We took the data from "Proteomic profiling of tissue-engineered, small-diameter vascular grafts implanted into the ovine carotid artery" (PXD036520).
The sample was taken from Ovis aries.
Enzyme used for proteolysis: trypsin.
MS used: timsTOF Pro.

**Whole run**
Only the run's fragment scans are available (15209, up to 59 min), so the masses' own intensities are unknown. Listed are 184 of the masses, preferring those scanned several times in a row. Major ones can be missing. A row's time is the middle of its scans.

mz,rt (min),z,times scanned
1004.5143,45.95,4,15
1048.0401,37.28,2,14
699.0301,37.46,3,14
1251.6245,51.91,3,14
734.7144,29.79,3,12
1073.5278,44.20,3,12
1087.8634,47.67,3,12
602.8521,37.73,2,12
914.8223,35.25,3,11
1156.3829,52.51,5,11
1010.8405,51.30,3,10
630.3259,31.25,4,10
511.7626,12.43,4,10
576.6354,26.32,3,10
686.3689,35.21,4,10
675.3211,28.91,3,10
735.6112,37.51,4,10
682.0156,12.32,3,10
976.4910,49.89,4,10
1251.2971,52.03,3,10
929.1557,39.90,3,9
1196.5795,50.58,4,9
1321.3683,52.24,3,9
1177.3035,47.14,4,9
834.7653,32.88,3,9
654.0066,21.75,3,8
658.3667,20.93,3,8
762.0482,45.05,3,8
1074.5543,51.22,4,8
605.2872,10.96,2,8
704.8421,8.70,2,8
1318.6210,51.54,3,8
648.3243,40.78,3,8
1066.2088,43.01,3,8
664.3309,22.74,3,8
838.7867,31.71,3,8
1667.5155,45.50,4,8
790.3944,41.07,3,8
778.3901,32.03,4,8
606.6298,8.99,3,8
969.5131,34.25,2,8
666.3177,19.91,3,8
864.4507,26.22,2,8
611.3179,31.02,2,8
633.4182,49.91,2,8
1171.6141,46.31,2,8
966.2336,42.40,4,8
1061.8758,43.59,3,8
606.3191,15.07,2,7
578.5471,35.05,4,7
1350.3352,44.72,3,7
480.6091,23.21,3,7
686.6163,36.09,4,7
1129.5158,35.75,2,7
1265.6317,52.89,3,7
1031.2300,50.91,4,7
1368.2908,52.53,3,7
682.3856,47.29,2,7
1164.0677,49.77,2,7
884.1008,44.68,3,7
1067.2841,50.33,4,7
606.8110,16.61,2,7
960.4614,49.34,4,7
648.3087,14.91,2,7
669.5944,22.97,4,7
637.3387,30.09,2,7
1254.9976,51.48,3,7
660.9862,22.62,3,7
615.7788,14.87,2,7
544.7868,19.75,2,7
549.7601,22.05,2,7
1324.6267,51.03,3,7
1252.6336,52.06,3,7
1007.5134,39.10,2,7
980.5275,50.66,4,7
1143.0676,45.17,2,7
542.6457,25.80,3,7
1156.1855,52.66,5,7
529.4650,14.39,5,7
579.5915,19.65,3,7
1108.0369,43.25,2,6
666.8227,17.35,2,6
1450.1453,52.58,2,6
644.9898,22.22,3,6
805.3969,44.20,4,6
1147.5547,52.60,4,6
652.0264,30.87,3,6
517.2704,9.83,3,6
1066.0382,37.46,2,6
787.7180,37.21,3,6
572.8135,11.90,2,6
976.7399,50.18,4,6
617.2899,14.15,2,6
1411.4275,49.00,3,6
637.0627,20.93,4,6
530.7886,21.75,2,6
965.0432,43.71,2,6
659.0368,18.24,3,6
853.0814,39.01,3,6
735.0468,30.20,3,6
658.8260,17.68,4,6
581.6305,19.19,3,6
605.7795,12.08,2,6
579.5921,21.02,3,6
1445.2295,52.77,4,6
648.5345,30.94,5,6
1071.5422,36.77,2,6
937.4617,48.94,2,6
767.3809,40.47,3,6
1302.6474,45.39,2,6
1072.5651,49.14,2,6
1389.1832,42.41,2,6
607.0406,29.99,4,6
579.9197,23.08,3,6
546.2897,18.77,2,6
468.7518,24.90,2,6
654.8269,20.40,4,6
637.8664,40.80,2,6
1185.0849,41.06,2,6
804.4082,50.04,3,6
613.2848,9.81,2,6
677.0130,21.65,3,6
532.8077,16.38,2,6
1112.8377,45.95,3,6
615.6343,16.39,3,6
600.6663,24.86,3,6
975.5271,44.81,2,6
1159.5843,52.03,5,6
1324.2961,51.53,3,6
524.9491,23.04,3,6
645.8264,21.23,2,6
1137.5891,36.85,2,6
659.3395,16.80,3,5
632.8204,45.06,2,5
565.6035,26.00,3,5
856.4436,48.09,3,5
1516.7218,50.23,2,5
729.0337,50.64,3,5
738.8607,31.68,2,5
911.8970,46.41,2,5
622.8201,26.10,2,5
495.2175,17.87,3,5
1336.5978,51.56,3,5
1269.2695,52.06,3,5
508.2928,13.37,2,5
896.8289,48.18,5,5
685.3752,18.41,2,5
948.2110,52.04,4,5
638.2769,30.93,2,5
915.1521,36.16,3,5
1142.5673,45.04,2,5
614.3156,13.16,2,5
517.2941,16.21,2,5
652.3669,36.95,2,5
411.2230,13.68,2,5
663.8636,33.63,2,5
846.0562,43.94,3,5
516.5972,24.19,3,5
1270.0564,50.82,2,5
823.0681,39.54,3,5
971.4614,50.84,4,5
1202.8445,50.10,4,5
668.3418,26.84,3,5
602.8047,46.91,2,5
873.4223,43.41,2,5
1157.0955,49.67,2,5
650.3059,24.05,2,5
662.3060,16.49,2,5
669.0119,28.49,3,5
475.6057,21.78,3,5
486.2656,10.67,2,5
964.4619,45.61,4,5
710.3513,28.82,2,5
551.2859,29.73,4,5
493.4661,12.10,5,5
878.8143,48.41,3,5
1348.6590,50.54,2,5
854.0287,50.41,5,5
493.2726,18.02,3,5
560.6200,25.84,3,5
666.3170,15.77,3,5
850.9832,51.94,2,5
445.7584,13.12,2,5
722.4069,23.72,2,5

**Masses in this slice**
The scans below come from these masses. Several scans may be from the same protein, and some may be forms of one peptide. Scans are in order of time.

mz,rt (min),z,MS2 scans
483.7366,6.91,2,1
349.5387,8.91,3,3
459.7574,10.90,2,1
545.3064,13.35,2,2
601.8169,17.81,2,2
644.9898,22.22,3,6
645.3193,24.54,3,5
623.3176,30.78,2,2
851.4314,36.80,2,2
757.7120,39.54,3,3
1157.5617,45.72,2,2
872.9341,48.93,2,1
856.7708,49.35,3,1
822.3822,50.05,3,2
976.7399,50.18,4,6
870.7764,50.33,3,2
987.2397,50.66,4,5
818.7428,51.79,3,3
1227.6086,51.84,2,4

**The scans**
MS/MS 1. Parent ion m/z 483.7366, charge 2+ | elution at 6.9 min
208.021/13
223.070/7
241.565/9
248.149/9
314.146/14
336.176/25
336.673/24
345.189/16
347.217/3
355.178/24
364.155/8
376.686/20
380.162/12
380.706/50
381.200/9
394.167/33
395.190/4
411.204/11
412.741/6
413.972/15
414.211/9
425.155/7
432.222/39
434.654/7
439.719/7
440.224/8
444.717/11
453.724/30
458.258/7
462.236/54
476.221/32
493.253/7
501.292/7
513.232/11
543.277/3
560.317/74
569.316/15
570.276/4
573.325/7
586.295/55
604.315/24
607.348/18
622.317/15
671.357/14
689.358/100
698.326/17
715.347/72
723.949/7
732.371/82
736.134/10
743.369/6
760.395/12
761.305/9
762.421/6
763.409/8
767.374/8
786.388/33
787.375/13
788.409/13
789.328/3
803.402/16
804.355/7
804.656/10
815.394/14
Proposed peptide: (carb)-YAEKQER
Conf.: 90%
Other candidates: nothing close
From: Calponin-1 (CNN1, Q7YRL2)
Peaks accounted for: y3 at 432.222, y4 at 560.317, y5 at 689.358, y6 at 760.395, y6++ at 380.706, y3-H2O at 414.211, y5-H2O at 671.357, y5-H2O++ at 336.176, y5-NH3++ at 336.673, y6-NH3 at 743.369

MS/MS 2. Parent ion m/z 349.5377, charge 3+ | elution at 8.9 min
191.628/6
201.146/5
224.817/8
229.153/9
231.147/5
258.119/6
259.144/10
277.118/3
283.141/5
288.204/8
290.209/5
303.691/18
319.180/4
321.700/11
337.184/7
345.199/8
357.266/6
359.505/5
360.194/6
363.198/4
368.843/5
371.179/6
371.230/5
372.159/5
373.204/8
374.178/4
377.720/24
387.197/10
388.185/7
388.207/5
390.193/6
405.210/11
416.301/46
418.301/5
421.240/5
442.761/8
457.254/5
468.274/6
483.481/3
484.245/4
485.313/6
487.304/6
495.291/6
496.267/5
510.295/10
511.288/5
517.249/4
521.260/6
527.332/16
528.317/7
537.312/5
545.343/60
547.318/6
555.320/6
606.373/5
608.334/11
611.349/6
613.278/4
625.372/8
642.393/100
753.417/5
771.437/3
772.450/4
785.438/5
Proposed peptide: KFEPEKLR
Conf.: 99%
Other candidates: nothing close
From: Calponin-1 (CNN1, Q7YRL2)
Peaks accounted for: y2 at 288.204, y3 at 416.301, y4 at 545.343, y5 at 642.393, y5++ at 321.700, y6 at 771.437, b3 at 405.210, y4-H2O at 527.332, y4-NH3 at 528.317, y5-NH3 at 625.372, y6-H2O at 753.417, b2-NH3 at 259.144, b3-H2O at 387.197, b3-NH3 at 388.185, int. FE at 277.118, int. EKL at 371.230

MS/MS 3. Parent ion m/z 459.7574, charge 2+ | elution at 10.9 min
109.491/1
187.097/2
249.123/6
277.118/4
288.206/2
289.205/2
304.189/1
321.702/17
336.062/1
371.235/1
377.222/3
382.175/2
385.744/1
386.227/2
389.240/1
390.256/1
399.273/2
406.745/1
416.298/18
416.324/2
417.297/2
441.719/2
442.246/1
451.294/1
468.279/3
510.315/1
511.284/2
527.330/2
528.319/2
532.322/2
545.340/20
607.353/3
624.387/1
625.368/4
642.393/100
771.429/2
Against scan 2, the neutral mass is about 128.09 Da lighter. The peaks in common include scan 2's y2, y3, y4, y5, y5++ and y6. Shifted by that mass: that scan's b3 to 277.118 (b2 here).
Proposed peptide: FEPEKLR
Conf.: 99%
Other candidates: nothing close
From: Calponin-1 (CNN1, Q7YRL2)
Peaks accounted for: y2 at 288.206, y3 at 416.298, y4 at 545.340, y5 at 642.393, y5++ at 321.702, y6 at 771.429, y6++ at 386.227, b2 at 277.118, y3-NH3 at 399.273, y4-H2O at 527.330, y4-NH3 at 528.319, y5-H2O at 624.387, y5-NH3 at 625.368, y6-H2O++ at 377.222, a2 at 249.123, int. PEKL at 468.279

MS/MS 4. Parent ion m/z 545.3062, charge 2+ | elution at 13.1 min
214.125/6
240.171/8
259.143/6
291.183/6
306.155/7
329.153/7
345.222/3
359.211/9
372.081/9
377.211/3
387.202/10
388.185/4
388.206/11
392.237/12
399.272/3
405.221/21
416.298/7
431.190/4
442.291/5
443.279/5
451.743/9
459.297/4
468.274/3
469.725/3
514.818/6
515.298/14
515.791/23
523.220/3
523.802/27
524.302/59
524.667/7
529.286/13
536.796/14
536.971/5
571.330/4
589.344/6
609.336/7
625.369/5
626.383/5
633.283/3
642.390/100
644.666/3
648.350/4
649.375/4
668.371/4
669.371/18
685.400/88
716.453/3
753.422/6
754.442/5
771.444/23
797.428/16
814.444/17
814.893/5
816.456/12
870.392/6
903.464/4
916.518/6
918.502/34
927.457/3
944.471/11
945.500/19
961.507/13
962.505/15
Proposed peptide: KFEPEK(carb)LR
Conf.: 45%
Other candidates: K(carb)FEPEKLR (prob. 25%)
From: Calponin-1 (CNN1, Q7YRL2), if the peptide is right
Peaks accounted for (best match): y3 at 459.297, y5 at 685.400, y6 at 814.444, y7 at 961.507, b3 at 405.221, y4-NH3 at 571.330, y5-NH3 at 668.371, y6-NH3 at 797.428, y7-NH3 at 944.471, b2-NH3 at 259.143, b3-H2O at 387.202, b3-NH3 at 388.185, a3 at 377.211, parent-NH3++ at 536.796, y7 isotope at 962.505

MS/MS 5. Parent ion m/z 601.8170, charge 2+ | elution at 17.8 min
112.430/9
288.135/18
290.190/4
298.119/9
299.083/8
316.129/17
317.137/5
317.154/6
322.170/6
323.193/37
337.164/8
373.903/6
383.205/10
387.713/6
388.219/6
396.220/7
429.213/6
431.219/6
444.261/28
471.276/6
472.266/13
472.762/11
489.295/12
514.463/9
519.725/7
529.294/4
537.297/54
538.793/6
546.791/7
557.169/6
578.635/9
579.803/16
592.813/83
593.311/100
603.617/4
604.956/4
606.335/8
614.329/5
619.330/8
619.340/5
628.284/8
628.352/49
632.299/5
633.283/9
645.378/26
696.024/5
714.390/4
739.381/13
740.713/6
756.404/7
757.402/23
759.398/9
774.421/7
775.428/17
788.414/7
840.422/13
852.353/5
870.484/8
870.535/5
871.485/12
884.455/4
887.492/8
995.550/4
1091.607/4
Proposed peptide: EWIEGVTGRR
Conf.: 99%
Other candidates: nothing close
From: Calponin-1 (CNN1, Q7YRL2)
Peaks accounted for: y4 at 489.295, y6 at 645.378, y6++ at 323.193, y7 at 774.421, y7++ at 387.713, y8++ at 444.261, y9++ at 537.297, b2 at 316.129, b3 at 429.213, y4-H2O at 471.276, y4-NH3 at 472.266, y6-NH3 at 628.352, y7-H2O at 756.404, y7-NH3 at 757.402, y8-NH3 at 870.484, b2-H2O at 298.119, a2 at 288.135, parent-H2O++ at 592.813, parent-NH3++ at 593.311

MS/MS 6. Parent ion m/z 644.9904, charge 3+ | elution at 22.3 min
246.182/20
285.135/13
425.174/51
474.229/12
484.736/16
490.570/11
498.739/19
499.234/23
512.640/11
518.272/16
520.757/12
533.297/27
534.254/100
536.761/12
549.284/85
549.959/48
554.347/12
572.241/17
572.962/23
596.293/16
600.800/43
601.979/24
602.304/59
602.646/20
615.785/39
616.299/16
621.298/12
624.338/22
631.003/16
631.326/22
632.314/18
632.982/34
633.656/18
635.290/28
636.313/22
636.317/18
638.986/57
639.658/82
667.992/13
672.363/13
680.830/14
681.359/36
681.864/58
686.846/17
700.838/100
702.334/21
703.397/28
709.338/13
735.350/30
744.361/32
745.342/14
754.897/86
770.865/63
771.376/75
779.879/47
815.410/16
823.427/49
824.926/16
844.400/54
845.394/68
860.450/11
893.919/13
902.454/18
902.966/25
Proposed peptide: (ac)-SSAHFNRGPAYGLSAEVK
Conf.: 99%
Other candidates: nothing close
From: Calponin-1 (CNN1, Q7YRL2)
Peaks accounted for: y2 at 246.182, y5 at 533.297, y7 at 703.397, y12++ at 624.338, y13++ at 681.359, y14++ at 754.897, y15++ at 823.427, y15+++ at 549.284, y16+++ at 572.962, y17++ at 902.454, y17+++ at 601.979, b4 at 425.174, b5 at 572.241, b9++ at 498.739, b10++ at 534.254, b11++ at 615.785, b13++ at 700.838, b14++ at 744.361, b15++ at 779.879, b16++ at 844.400, b17++ at 893.919, y13-H2O++ at 672.363, b12-H2O++ at 635.290, b14-H2O++ at 735.350, b15-H2O++ at 770.865, parent-H2O+++ at 638.986, int. HF at 285.135, y13++ isotope at 681.864

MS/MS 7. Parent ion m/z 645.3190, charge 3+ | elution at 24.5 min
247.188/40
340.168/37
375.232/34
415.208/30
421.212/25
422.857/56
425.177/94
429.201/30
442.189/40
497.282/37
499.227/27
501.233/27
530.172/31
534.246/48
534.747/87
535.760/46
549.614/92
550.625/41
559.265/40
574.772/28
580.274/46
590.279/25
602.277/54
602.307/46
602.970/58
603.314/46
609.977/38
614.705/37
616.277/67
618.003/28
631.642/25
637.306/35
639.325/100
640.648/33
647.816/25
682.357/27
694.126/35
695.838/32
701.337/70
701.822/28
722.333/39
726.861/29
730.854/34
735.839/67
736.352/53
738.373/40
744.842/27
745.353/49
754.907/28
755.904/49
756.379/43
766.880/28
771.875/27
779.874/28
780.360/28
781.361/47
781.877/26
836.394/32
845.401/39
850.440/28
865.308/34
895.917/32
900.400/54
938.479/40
Proposed peptide: unidentified

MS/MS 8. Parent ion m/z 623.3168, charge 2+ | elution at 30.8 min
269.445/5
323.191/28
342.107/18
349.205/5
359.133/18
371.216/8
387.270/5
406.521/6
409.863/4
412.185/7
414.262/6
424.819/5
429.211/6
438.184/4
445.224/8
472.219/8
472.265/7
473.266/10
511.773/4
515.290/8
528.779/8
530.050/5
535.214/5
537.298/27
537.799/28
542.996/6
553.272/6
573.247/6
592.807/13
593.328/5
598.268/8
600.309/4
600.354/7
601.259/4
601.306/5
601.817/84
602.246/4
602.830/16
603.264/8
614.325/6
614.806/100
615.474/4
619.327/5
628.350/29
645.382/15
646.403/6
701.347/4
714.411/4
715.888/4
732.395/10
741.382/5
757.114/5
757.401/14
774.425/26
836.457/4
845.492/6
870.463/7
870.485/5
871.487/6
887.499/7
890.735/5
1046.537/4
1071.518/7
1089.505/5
Compared with scan 5, the neutral mass is about 43.00 Da heavier. Recurring here: that scan's y6, y6++, y7 and y9++. Shifted by that mass: that scan's b2 to 359.133, b3 to 472.219.
Proposed peptide: (carb)-EWIEGVTGRR
Conf.: 90%
Other candidates: nothing close
From: Calponin-1 (CNN1, Q7YRL2)
Peaks accounted for: y6 at 645.382, y6++ at 323.191, y7 at 774.425, y8 at 887.499, y9++ at 537.298, b2 at 359.133, b3 at 472.219, b4 at 601.259, b9 at 1071.518, y3-NH3 at 371.216, y4-NH3 at 472.265, y6-NH3 at 628.350, y7-NH3 at 757.401, y8-NH3 at 870.485, y9-NH3++ at 528.779, parent-H2O++ at 614.325, parent-NH3++ at 614.806, int. WIE at 429.211, y9++ isotope at 537.799

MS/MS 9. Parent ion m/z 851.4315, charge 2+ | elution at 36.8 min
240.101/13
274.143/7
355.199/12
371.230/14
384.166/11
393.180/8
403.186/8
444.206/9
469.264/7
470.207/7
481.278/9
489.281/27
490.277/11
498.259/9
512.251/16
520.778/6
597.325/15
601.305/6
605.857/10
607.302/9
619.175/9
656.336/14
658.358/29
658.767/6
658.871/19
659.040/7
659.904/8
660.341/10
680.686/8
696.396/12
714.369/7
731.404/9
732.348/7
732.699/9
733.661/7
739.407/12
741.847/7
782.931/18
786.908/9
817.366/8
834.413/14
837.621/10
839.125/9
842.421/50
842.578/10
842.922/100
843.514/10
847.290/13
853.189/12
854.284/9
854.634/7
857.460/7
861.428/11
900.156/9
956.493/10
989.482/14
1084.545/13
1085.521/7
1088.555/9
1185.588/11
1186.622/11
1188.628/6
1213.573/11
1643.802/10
Proposed peptide: EQELREWIEGVTGR
Conf.: 90%
Other candidates: nothing close
From: Calponin-1 (CNN1, Q7YRL2)
Peaks accounted for: y5 at 489.281, y7 at 731.404, y11++ at 658.358, y13++ at 786.908, b5 at 656.336, b8 at 1084.545, b9 at 1213.573, b9++ at 607.302, y7-NH3 at 714.369, y10-NH3 at 1185.588, b2-H2O at 240.101, parent-H2O++ at 842.421, parent-NH3++ at 842.922

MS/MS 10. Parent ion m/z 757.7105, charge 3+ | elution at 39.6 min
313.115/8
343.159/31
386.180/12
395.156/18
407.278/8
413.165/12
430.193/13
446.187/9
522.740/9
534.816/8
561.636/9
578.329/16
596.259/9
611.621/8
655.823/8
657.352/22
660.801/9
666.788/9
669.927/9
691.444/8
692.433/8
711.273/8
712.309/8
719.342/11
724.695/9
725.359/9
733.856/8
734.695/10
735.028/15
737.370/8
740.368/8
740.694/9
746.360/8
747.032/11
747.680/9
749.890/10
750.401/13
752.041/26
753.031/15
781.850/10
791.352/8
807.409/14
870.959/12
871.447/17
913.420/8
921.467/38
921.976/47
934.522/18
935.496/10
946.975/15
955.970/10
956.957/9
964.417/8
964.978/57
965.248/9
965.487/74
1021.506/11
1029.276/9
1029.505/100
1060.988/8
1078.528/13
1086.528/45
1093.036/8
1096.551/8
Proposed peptide: VNESTQNWHQLENIGNFIK
Conf.: 90%
Other candidates: nothing close
From: Calponin-1 (CNN1, Q7YRL2)
Peaks accounted for: y5 at 578.329, y12++ at 749.890, y15++ at 921.467, y16++ at 964.978, y17++ at 1029.505, y18++ at 1086.528, b3 at 343.159, b4 at 430.193, y16-H2O++ at 955.970, b4-NH3 at 413.165, b11-NH3++ at 660.801, b13-H2O++ at 781.850, parent-NH3+++ at 752.041, int. ESTQ at 446.187, y15++ isotope at 921.976, y16++ isotope at 965.487

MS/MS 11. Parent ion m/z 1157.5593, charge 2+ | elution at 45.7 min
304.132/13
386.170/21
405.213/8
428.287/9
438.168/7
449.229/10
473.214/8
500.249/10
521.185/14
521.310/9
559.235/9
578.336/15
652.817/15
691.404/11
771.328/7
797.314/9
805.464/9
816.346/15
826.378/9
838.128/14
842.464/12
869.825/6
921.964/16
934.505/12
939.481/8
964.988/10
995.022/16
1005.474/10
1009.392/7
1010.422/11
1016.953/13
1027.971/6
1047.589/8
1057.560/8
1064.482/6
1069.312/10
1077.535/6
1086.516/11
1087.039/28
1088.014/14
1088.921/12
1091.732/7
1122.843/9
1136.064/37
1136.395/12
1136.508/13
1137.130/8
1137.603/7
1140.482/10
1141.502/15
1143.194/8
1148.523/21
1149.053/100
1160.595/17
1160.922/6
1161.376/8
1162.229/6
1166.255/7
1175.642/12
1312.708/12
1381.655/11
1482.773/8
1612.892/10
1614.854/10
Compared with scan 10, this peptide measures about 42.99 Da heavier. Recurring here: scan 10's y5, y16++ and y18++.
Proposed peptide: (carb)-VNESTQNWHQLENIGNFIK
Conf.: 90%
Other candidates: nothing close
From: Calponin-1 (CNN1, Q7YRL2)
Peaks accounted for: y4 at 521.310, y5 at 578.336, y6 at 691.404, y7 at 805.464, y8 at 934.505, y9 at 1047.589, y10 at 1175.642, y11 at 1312.708, y16++ at 964.988, y18++ at 1086.516, b3 at 386.170, b7 at 816.346, b17++ at 1027.971, y18-H2O++ at 1077.535, parent-NH3++ at 1149.053

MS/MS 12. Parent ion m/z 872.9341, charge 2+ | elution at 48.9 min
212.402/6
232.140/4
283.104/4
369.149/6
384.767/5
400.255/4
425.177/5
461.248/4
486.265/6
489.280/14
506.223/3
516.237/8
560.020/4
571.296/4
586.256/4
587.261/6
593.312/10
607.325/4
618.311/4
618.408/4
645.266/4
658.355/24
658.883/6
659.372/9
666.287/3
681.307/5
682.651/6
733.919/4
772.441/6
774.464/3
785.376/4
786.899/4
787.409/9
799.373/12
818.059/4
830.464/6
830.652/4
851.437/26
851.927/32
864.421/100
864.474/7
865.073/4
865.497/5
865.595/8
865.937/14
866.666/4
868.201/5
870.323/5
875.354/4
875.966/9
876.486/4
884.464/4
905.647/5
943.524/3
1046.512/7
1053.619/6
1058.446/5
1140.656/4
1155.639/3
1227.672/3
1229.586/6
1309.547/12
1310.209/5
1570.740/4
Compared with scan 9, the neutral mass is about 43.01 Da heavier. Recurring here: that scan's y5, y11++ and y13++.
Proposed peptide: (carb)-EQELREWIEGVTGR
Conf.: 85%
Other candidates: nothing close
From: Calponin-1 (CNN1, Q7YRL2)
Peaks accounted for: y2 at 232.140, y5 at 489.280, y6 at 618.311, y9 at 1046.512, y11++ at 658.355, y13++ at 786.899, b13 at 1570.740, y10-NH3++ at 593.312, b2-H2O at 283.104, parent-NH3++ at 864.421

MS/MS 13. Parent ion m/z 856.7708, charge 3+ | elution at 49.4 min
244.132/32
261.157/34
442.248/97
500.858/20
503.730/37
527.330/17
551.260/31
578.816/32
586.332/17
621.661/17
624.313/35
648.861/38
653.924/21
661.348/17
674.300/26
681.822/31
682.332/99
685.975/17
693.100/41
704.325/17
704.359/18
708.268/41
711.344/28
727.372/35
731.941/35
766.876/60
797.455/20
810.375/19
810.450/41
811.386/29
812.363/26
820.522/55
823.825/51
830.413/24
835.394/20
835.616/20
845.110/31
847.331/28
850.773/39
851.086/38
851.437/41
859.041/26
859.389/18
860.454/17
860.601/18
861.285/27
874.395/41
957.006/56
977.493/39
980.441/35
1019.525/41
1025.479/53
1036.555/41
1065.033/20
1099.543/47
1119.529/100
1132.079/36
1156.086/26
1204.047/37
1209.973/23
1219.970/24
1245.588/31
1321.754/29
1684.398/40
Proposed peptide: RIGN(deam)NFMDGLKDGIILC(cam)EFINK
Conf.: 65%
Other candidates: RIGNN(deam)FMDGLKDGIILC(cam)EFINK (prob. 10%)
From: Calponin-1 (CNN1, Q7YRL2), if the peptide is right
Peaks accounted for (best match): y2 at 261.157, y6 at 810.375, y8 at 1036.555, y11++ at 661.348, y14++ at 810.450, b4 at 442.248, b9++ at 503.730, b10 at 1119.529, b11++ at 624.313, b12++ at 681.822, b14++ at 766.876, y2-NH3 at 244.132, y8-NH3 at 1019.525, b10-H2O++ at 551.260, parent-H2O+++ at 850.773, parent-NH3+++ at 851.086

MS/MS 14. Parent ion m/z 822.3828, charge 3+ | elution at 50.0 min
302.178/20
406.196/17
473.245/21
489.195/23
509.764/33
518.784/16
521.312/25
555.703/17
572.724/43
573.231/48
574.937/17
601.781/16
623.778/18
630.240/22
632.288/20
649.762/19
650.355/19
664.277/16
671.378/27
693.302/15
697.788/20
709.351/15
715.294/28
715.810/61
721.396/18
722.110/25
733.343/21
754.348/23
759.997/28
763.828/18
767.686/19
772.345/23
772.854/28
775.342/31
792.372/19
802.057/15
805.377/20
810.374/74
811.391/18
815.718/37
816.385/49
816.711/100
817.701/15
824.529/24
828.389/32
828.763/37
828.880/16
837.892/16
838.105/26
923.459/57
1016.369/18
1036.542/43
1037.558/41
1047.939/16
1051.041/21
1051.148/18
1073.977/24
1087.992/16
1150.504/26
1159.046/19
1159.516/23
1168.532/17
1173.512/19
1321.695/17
Proposed peptide: IGNNFM(ox)DGLKDGIILC(cam)EFINK with a calcium ion in place of two protons (+37.947 Da) (unlocalised)
Conf.: 40%
Other candidates: nothing close
From: Calponin-1 (CNN1, Q7YRL2), if the peptide is right
Peaks accounted for: y4 at 521.312, y5 at 650.355, y6 at 810.374, y7 at 923.459, y8 at 1036.542, y8++ at 518.784, y11 at 1321.695, b6 at 693.302, b9 at 1016.369, b15++ at 828.389, y6-H2O at 792.372, y8-H2O++ at 509.764, b12-H2O++ at 649.762, parent-H2O+++ at 816.385, parent-NH3+++ at 816.711

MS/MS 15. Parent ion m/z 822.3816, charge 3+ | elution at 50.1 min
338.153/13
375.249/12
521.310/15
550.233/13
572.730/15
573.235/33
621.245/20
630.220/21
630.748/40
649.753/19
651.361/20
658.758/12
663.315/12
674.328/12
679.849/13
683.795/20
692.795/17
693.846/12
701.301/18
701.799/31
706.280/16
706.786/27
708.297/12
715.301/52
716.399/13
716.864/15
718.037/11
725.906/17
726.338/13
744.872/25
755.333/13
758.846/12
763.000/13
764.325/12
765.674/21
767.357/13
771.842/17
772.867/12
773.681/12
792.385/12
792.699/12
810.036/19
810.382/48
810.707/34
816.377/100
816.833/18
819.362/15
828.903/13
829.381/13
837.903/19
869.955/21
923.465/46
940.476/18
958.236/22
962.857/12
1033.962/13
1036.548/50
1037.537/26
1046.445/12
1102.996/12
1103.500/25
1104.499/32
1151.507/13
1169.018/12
Proposed peptide: IGNNFM(ox)DGLKDGIILC(cam)EFINK with a calcium ion in place of two protons (+37.947 Da); the site is not settled
Conf.: 40%
Other candidates: nothing close
From: Calponin-1 (CNN1, Q7YRL2), if the peptide is right
Peaks accounted for: y4 at 521.310, y6 at 810.382, y7 at 923.465, y8 at 1036.548, y17++ at 1033.962, b10++ at 572.730, b12++ at 658.758, b13++ at 715.301, b14++ at 771.842, b18++ at 1046.445, b19++ at 1102.996, y6-H2O at 792.385, y12-H2O++ at 716.399, y12-NH3++ at 716.864, b11-H2O++ at 621.245, b12-H2O++ at 649.753, b13-NH3++ at 706.786, b20-NH3++ at 1151.507, parent-H2O+++ at 816.377, b19++ isotope at 1103.500

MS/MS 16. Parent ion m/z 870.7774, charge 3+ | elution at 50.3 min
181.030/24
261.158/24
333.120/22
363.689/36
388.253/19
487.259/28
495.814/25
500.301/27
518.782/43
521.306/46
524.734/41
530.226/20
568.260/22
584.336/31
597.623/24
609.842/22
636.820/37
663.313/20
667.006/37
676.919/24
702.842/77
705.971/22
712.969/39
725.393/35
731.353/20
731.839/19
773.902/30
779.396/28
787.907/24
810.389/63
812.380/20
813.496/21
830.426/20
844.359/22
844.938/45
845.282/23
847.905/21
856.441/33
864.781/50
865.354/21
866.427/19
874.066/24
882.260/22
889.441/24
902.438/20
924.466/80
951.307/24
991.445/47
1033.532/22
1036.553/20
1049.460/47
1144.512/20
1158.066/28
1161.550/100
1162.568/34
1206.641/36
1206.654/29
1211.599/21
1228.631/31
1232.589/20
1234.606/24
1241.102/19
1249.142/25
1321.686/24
Proposed peptide: (carb)-RIGNNFMDGLKDGIILC(cam)EFINK
Conf.: 60%
Other candidates: nothing close
From: Calponin-1 (CNN1, Q7YRL2), if the peptide is right
Peaks accounted for: y2 at 261.158, y4 at 521.306, y6 at 810.389, y8 at 1036.553, y8++ at 518.782, y10 at 1206.654, y11 at 1321.686, y12++ at 725.393, b8 at 991.445, b9++ at 524.734, b10 at 1161.550, b12++ at 702.842, b13++ at 731.353, y16-H2O++ at 924.466, b10-NH3 at 1144.512, b11-NH3++ at 636.820, parent-H2O+++ at 864.781

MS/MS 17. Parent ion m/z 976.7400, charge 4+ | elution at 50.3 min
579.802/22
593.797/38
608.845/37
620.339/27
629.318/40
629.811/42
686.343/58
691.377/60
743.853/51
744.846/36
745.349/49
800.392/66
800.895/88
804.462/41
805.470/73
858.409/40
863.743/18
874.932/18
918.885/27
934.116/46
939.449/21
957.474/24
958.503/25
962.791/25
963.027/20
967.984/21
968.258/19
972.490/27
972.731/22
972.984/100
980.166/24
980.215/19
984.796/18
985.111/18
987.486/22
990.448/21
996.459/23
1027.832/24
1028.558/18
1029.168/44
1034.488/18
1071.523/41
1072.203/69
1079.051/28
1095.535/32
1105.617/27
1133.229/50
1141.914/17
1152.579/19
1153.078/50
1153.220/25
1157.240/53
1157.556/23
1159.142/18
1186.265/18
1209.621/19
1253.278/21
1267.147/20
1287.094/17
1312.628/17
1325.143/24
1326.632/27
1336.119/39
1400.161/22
Proposed peptide: YGVKPHDIFEANDLFENTN(deam)HTQVQSTLLALASMAK
Conf.: 30%
Other candidates: YGVKPHDIFEANDLFEN(deam)TNHTQVQSTLLALASMAK (prob. 25%); YGVKPHDIFEANDLFENTNHTQVQSTLLALASMAK isolated at M+1 (prob. 20%); YGVKPHDIFEANDLFENTNHTQ(deam)VQSTLLALASMAK (prob. 10%)
From: Calponin-1 (CNN1, Q7YRL2)
Peaks accounted for (best match): y6 at 620.339, y7 at 691.377, y8 at 804.462, y11 at 1105.617, y21++ at 1153.078, y22++ at 1209.621, y23++ at 1267.147, b10++ at 593.797, b11++ at 629.318, b12++ at 686.343, b13++ at 743.853, b14++ at 800.392, b23++ at 1336.119, b24++ at 1400.161, b25+++ at 962.791, b26+++ at 996.459, b29+++ at 1095.535, b30+++ at 1133.229, b34+++ at 1253.278, y12-NH3++ at 608.845, parent-NH3++++ at 972.490, b14++ isotope at 800.895

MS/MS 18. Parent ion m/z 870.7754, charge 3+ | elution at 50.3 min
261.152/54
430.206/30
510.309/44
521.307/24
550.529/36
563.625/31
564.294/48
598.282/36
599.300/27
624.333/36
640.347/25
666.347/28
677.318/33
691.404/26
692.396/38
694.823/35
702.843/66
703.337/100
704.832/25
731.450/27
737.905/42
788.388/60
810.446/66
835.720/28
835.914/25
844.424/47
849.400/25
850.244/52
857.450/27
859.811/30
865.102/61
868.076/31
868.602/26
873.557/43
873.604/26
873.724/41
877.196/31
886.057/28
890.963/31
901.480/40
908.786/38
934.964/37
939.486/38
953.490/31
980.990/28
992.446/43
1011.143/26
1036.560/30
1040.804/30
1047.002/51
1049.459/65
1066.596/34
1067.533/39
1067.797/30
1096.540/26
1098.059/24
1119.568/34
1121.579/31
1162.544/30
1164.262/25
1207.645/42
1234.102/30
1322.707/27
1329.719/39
Proposed peptide: none found

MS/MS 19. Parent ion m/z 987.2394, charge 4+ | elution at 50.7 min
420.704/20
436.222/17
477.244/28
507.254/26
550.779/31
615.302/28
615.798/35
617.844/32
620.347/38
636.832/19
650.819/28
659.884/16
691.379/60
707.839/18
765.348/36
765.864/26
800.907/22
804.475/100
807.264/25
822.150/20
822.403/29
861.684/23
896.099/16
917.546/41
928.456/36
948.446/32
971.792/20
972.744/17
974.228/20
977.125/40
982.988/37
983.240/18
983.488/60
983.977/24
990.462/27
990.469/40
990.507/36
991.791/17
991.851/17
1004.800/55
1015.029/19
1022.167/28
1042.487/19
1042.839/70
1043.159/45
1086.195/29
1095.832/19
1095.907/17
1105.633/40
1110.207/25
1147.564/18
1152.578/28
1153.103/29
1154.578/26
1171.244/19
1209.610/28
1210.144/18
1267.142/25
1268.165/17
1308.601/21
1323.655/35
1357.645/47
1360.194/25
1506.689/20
Proposed peptide: no confident match

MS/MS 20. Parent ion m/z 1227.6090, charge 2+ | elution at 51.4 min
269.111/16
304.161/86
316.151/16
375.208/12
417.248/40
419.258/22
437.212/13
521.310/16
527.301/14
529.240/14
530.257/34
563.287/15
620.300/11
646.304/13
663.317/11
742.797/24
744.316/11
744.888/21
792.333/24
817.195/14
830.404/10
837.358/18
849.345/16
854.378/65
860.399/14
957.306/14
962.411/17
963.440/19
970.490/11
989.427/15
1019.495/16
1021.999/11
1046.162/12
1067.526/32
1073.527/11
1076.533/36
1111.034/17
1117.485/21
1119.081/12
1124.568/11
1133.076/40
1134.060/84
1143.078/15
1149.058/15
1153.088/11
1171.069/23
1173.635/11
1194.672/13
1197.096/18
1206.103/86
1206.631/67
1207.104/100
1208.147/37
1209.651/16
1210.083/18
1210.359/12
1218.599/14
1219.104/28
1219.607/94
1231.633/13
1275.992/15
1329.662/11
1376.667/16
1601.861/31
Proposed peptide: unassigned

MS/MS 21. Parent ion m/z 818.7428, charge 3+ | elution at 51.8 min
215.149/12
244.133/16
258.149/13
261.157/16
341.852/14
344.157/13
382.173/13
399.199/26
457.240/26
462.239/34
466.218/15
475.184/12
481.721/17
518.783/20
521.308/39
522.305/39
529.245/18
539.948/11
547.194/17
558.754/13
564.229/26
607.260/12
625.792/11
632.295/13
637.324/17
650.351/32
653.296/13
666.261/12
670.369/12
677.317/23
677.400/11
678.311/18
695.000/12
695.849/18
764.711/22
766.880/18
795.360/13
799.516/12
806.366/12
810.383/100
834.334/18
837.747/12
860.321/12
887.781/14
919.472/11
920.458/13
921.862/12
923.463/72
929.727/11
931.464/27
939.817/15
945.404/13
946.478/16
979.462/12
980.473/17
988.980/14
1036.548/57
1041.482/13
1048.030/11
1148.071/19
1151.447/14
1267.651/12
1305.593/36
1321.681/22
Proposed peptide: IGNNFMDGLK(carb)DGIILC(cam)EFINK
Conf.: 85%
Other candidates: nothing close
From: Calponin-1 (CNN1, Q7YRL2)
Peaks accounted for: y2 at 261.157, y4 at 521.308, y5 at 650.351, y6 at 810.383, y7 at 923.463, y7++ at 462.239, y8 at 1036.548, y8++ at 518.783, y11 at 1321.681, b4 at 399.199, b6 at 677.317, b12 at 1305.593, b12++ at 653.296, y2-NH3 at 244.133, y16-NH3++ at 946.478, b4-NH3 at 382.173, b5-NH3 at 529.245, b9-NH3 at 945.404, b10-NH3++ at 558.754, int. K(carb)DG at 344.157, int. DGLK(carb) at 457.240

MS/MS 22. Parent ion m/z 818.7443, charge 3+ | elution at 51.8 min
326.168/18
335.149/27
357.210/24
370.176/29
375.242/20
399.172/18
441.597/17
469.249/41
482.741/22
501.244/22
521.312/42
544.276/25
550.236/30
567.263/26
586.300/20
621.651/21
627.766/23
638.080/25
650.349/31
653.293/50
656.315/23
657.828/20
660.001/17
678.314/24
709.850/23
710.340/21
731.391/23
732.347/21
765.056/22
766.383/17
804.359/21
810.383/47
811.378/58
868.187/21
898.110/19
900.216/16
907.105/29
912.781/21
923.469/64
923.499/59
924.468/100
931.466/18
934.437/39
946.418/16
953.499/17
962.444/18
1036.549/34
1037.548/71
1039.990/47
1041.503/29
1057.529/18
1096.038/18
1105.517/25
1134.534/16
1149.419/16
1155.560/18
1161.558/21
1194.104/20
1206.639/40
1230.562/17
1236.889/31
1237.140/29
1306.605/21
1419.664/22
Proposed peptide: (carb)-IGNNFMDGLKDGIILC(cam)EFINK
Conf.: 20%
Other candidates: IGNNFMDGLK(carb)DGIILC(cam)EFINK (prob. 20%)
From: Calponin-1 (CNN1, Q7YRL2), if the peptide is right
Peaks accounted for (best match): y4 at 521.312, y5 at 650.349, y6 at 810.383, y7 at 923.469, y8 at 1036.549, y10 at 1206.639, b10++ at 567.263, b12++ at 653.293, b13++ at 709.850, b14++ at 766.383, y3-NH3 at 357.210, y16-H2O++ at 924.468, b11-H2O at 1230.562, int. LC(cam)EF at 550.236

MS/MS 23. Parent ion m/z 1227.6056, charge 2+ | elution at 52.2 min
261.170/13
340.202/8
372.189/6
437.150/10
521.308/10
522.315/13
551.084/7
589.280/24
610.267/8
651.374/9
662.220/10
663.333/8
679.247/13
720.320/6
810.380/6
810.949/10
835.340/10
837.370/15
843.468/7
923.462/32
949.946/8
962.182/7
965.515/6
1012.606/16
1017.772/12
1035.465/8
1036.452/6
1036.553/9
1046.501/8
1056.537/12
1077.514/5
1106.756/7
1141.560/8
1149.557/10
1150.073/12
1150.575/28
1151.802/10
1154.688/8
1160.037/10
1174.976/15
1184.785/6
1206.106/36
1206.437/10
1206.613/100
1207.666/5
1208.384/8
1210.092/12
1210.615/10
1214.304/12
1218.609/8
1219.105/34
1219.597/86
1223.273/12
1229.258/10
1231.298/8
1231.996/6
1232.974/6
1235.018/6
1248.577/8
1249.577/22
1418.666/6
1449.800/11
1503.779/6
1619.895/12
The same neutral mass as scan 21, in a different charge state and at about the same time. A modification may sit on another residue here, which would move the fragments between the two sites. The peaks in common include that scan's y4, y6, y7 and y8.
Proposed peptide: (carb)-IGNNFMDGLKDGIILC(cam)EFINK
Conf.: 80%
Other candidates: nothing close
From: Calponin-1 (CNN1, Q7YRL2), if the peptide is right
Peaks accounted for: y4 at 521.308, y6 at 810.380, y7 at 923.462, y8 at 1036.553, y12 at 1449.800, y14 at 1619.895, y20++ at 1149.557, b5 at 589.280, b6 at 720.320, b7 at 835.340, b11 at 1248.577, b13 at 1418.666, parent-H2O++ at 1218.609, parent-NH3++ at 1219.105, int. C(cam)EF at 437.150, parent-NH3++ isotope at 1219.597

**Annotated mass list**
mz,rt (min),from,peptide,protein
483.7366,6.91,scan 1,(carb)-YAEKQER,CNN1
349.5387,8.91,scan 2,KFEPEKLR,CNN1
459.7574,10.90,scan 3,FEPEKLR,CNN1
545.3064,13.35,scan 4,KFEPEK(carb)LR (only a guess),"CNN1, if the peptide is right"
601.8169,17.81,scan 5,EWIEGVTGRR,CNN1
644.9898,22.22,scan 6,(ac)-SSAHFNRGPAYGLSAEVK,CNN1
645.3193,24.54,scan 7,not assigned,-
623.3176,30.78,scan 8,(carb)-EWIEGVTGRR,CNN1
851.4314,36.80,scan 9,EQELREWIEGVTGR,CNN1
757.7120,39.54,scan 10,VNESTQNWHQLENIGNFIK,CNN1
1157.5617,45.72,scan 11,(carb)-VNESTQNWHQLENIGNFIK,CNN1
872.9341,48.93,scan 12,(carb)-EQELREWIEGVTGR,CNN1
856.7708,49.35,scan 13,RIGN(deam)NFMDGLKDGIILC(cam)EFINK (uncertain),"CNN1, if the peptide is right"
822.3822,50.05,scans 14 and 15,IGNNFM(ox)DGLKDGIILC(cam)EFINK + a calcium ion in place of two protons (+37.947 Da) (site open) (only a guess),"CNN1, if the peptide is right"
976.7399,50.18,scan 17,YGVKPHDIFEANDLFENTN(deam)HTQVQSTLLALASMAK (modification uncertain),CNN1
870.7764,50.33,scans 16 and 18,(carb)-RIGNNFMDGLKDGIILC(cam)EFINK (uncertain),"CNN1, if the peptide is right"
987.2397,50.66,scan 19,not assigned,-
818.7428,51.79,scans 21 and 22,IGNNFMDGLK(carb)DGIILC(cam)EFINK,CNN1
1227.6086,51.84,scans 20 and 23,(carb)-IGNNFMDGLKDGIILC(cam)EFINK (uncertain),"CNN1, if the peptide is right"

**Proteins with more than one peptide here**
- Scans 1, 2, 3, 5, 6, 8, 9, 10, 11, 12, 17 and 21: 9 peptides of Calponin-1 (CNN1, Q7YRL2). These scans cover residues 2-19, 31-66, 75-93, 98-132 and 144-158 of its 297 residues. Scans 4, 13, 14, 15, 16, 22 and 23 may belong here too.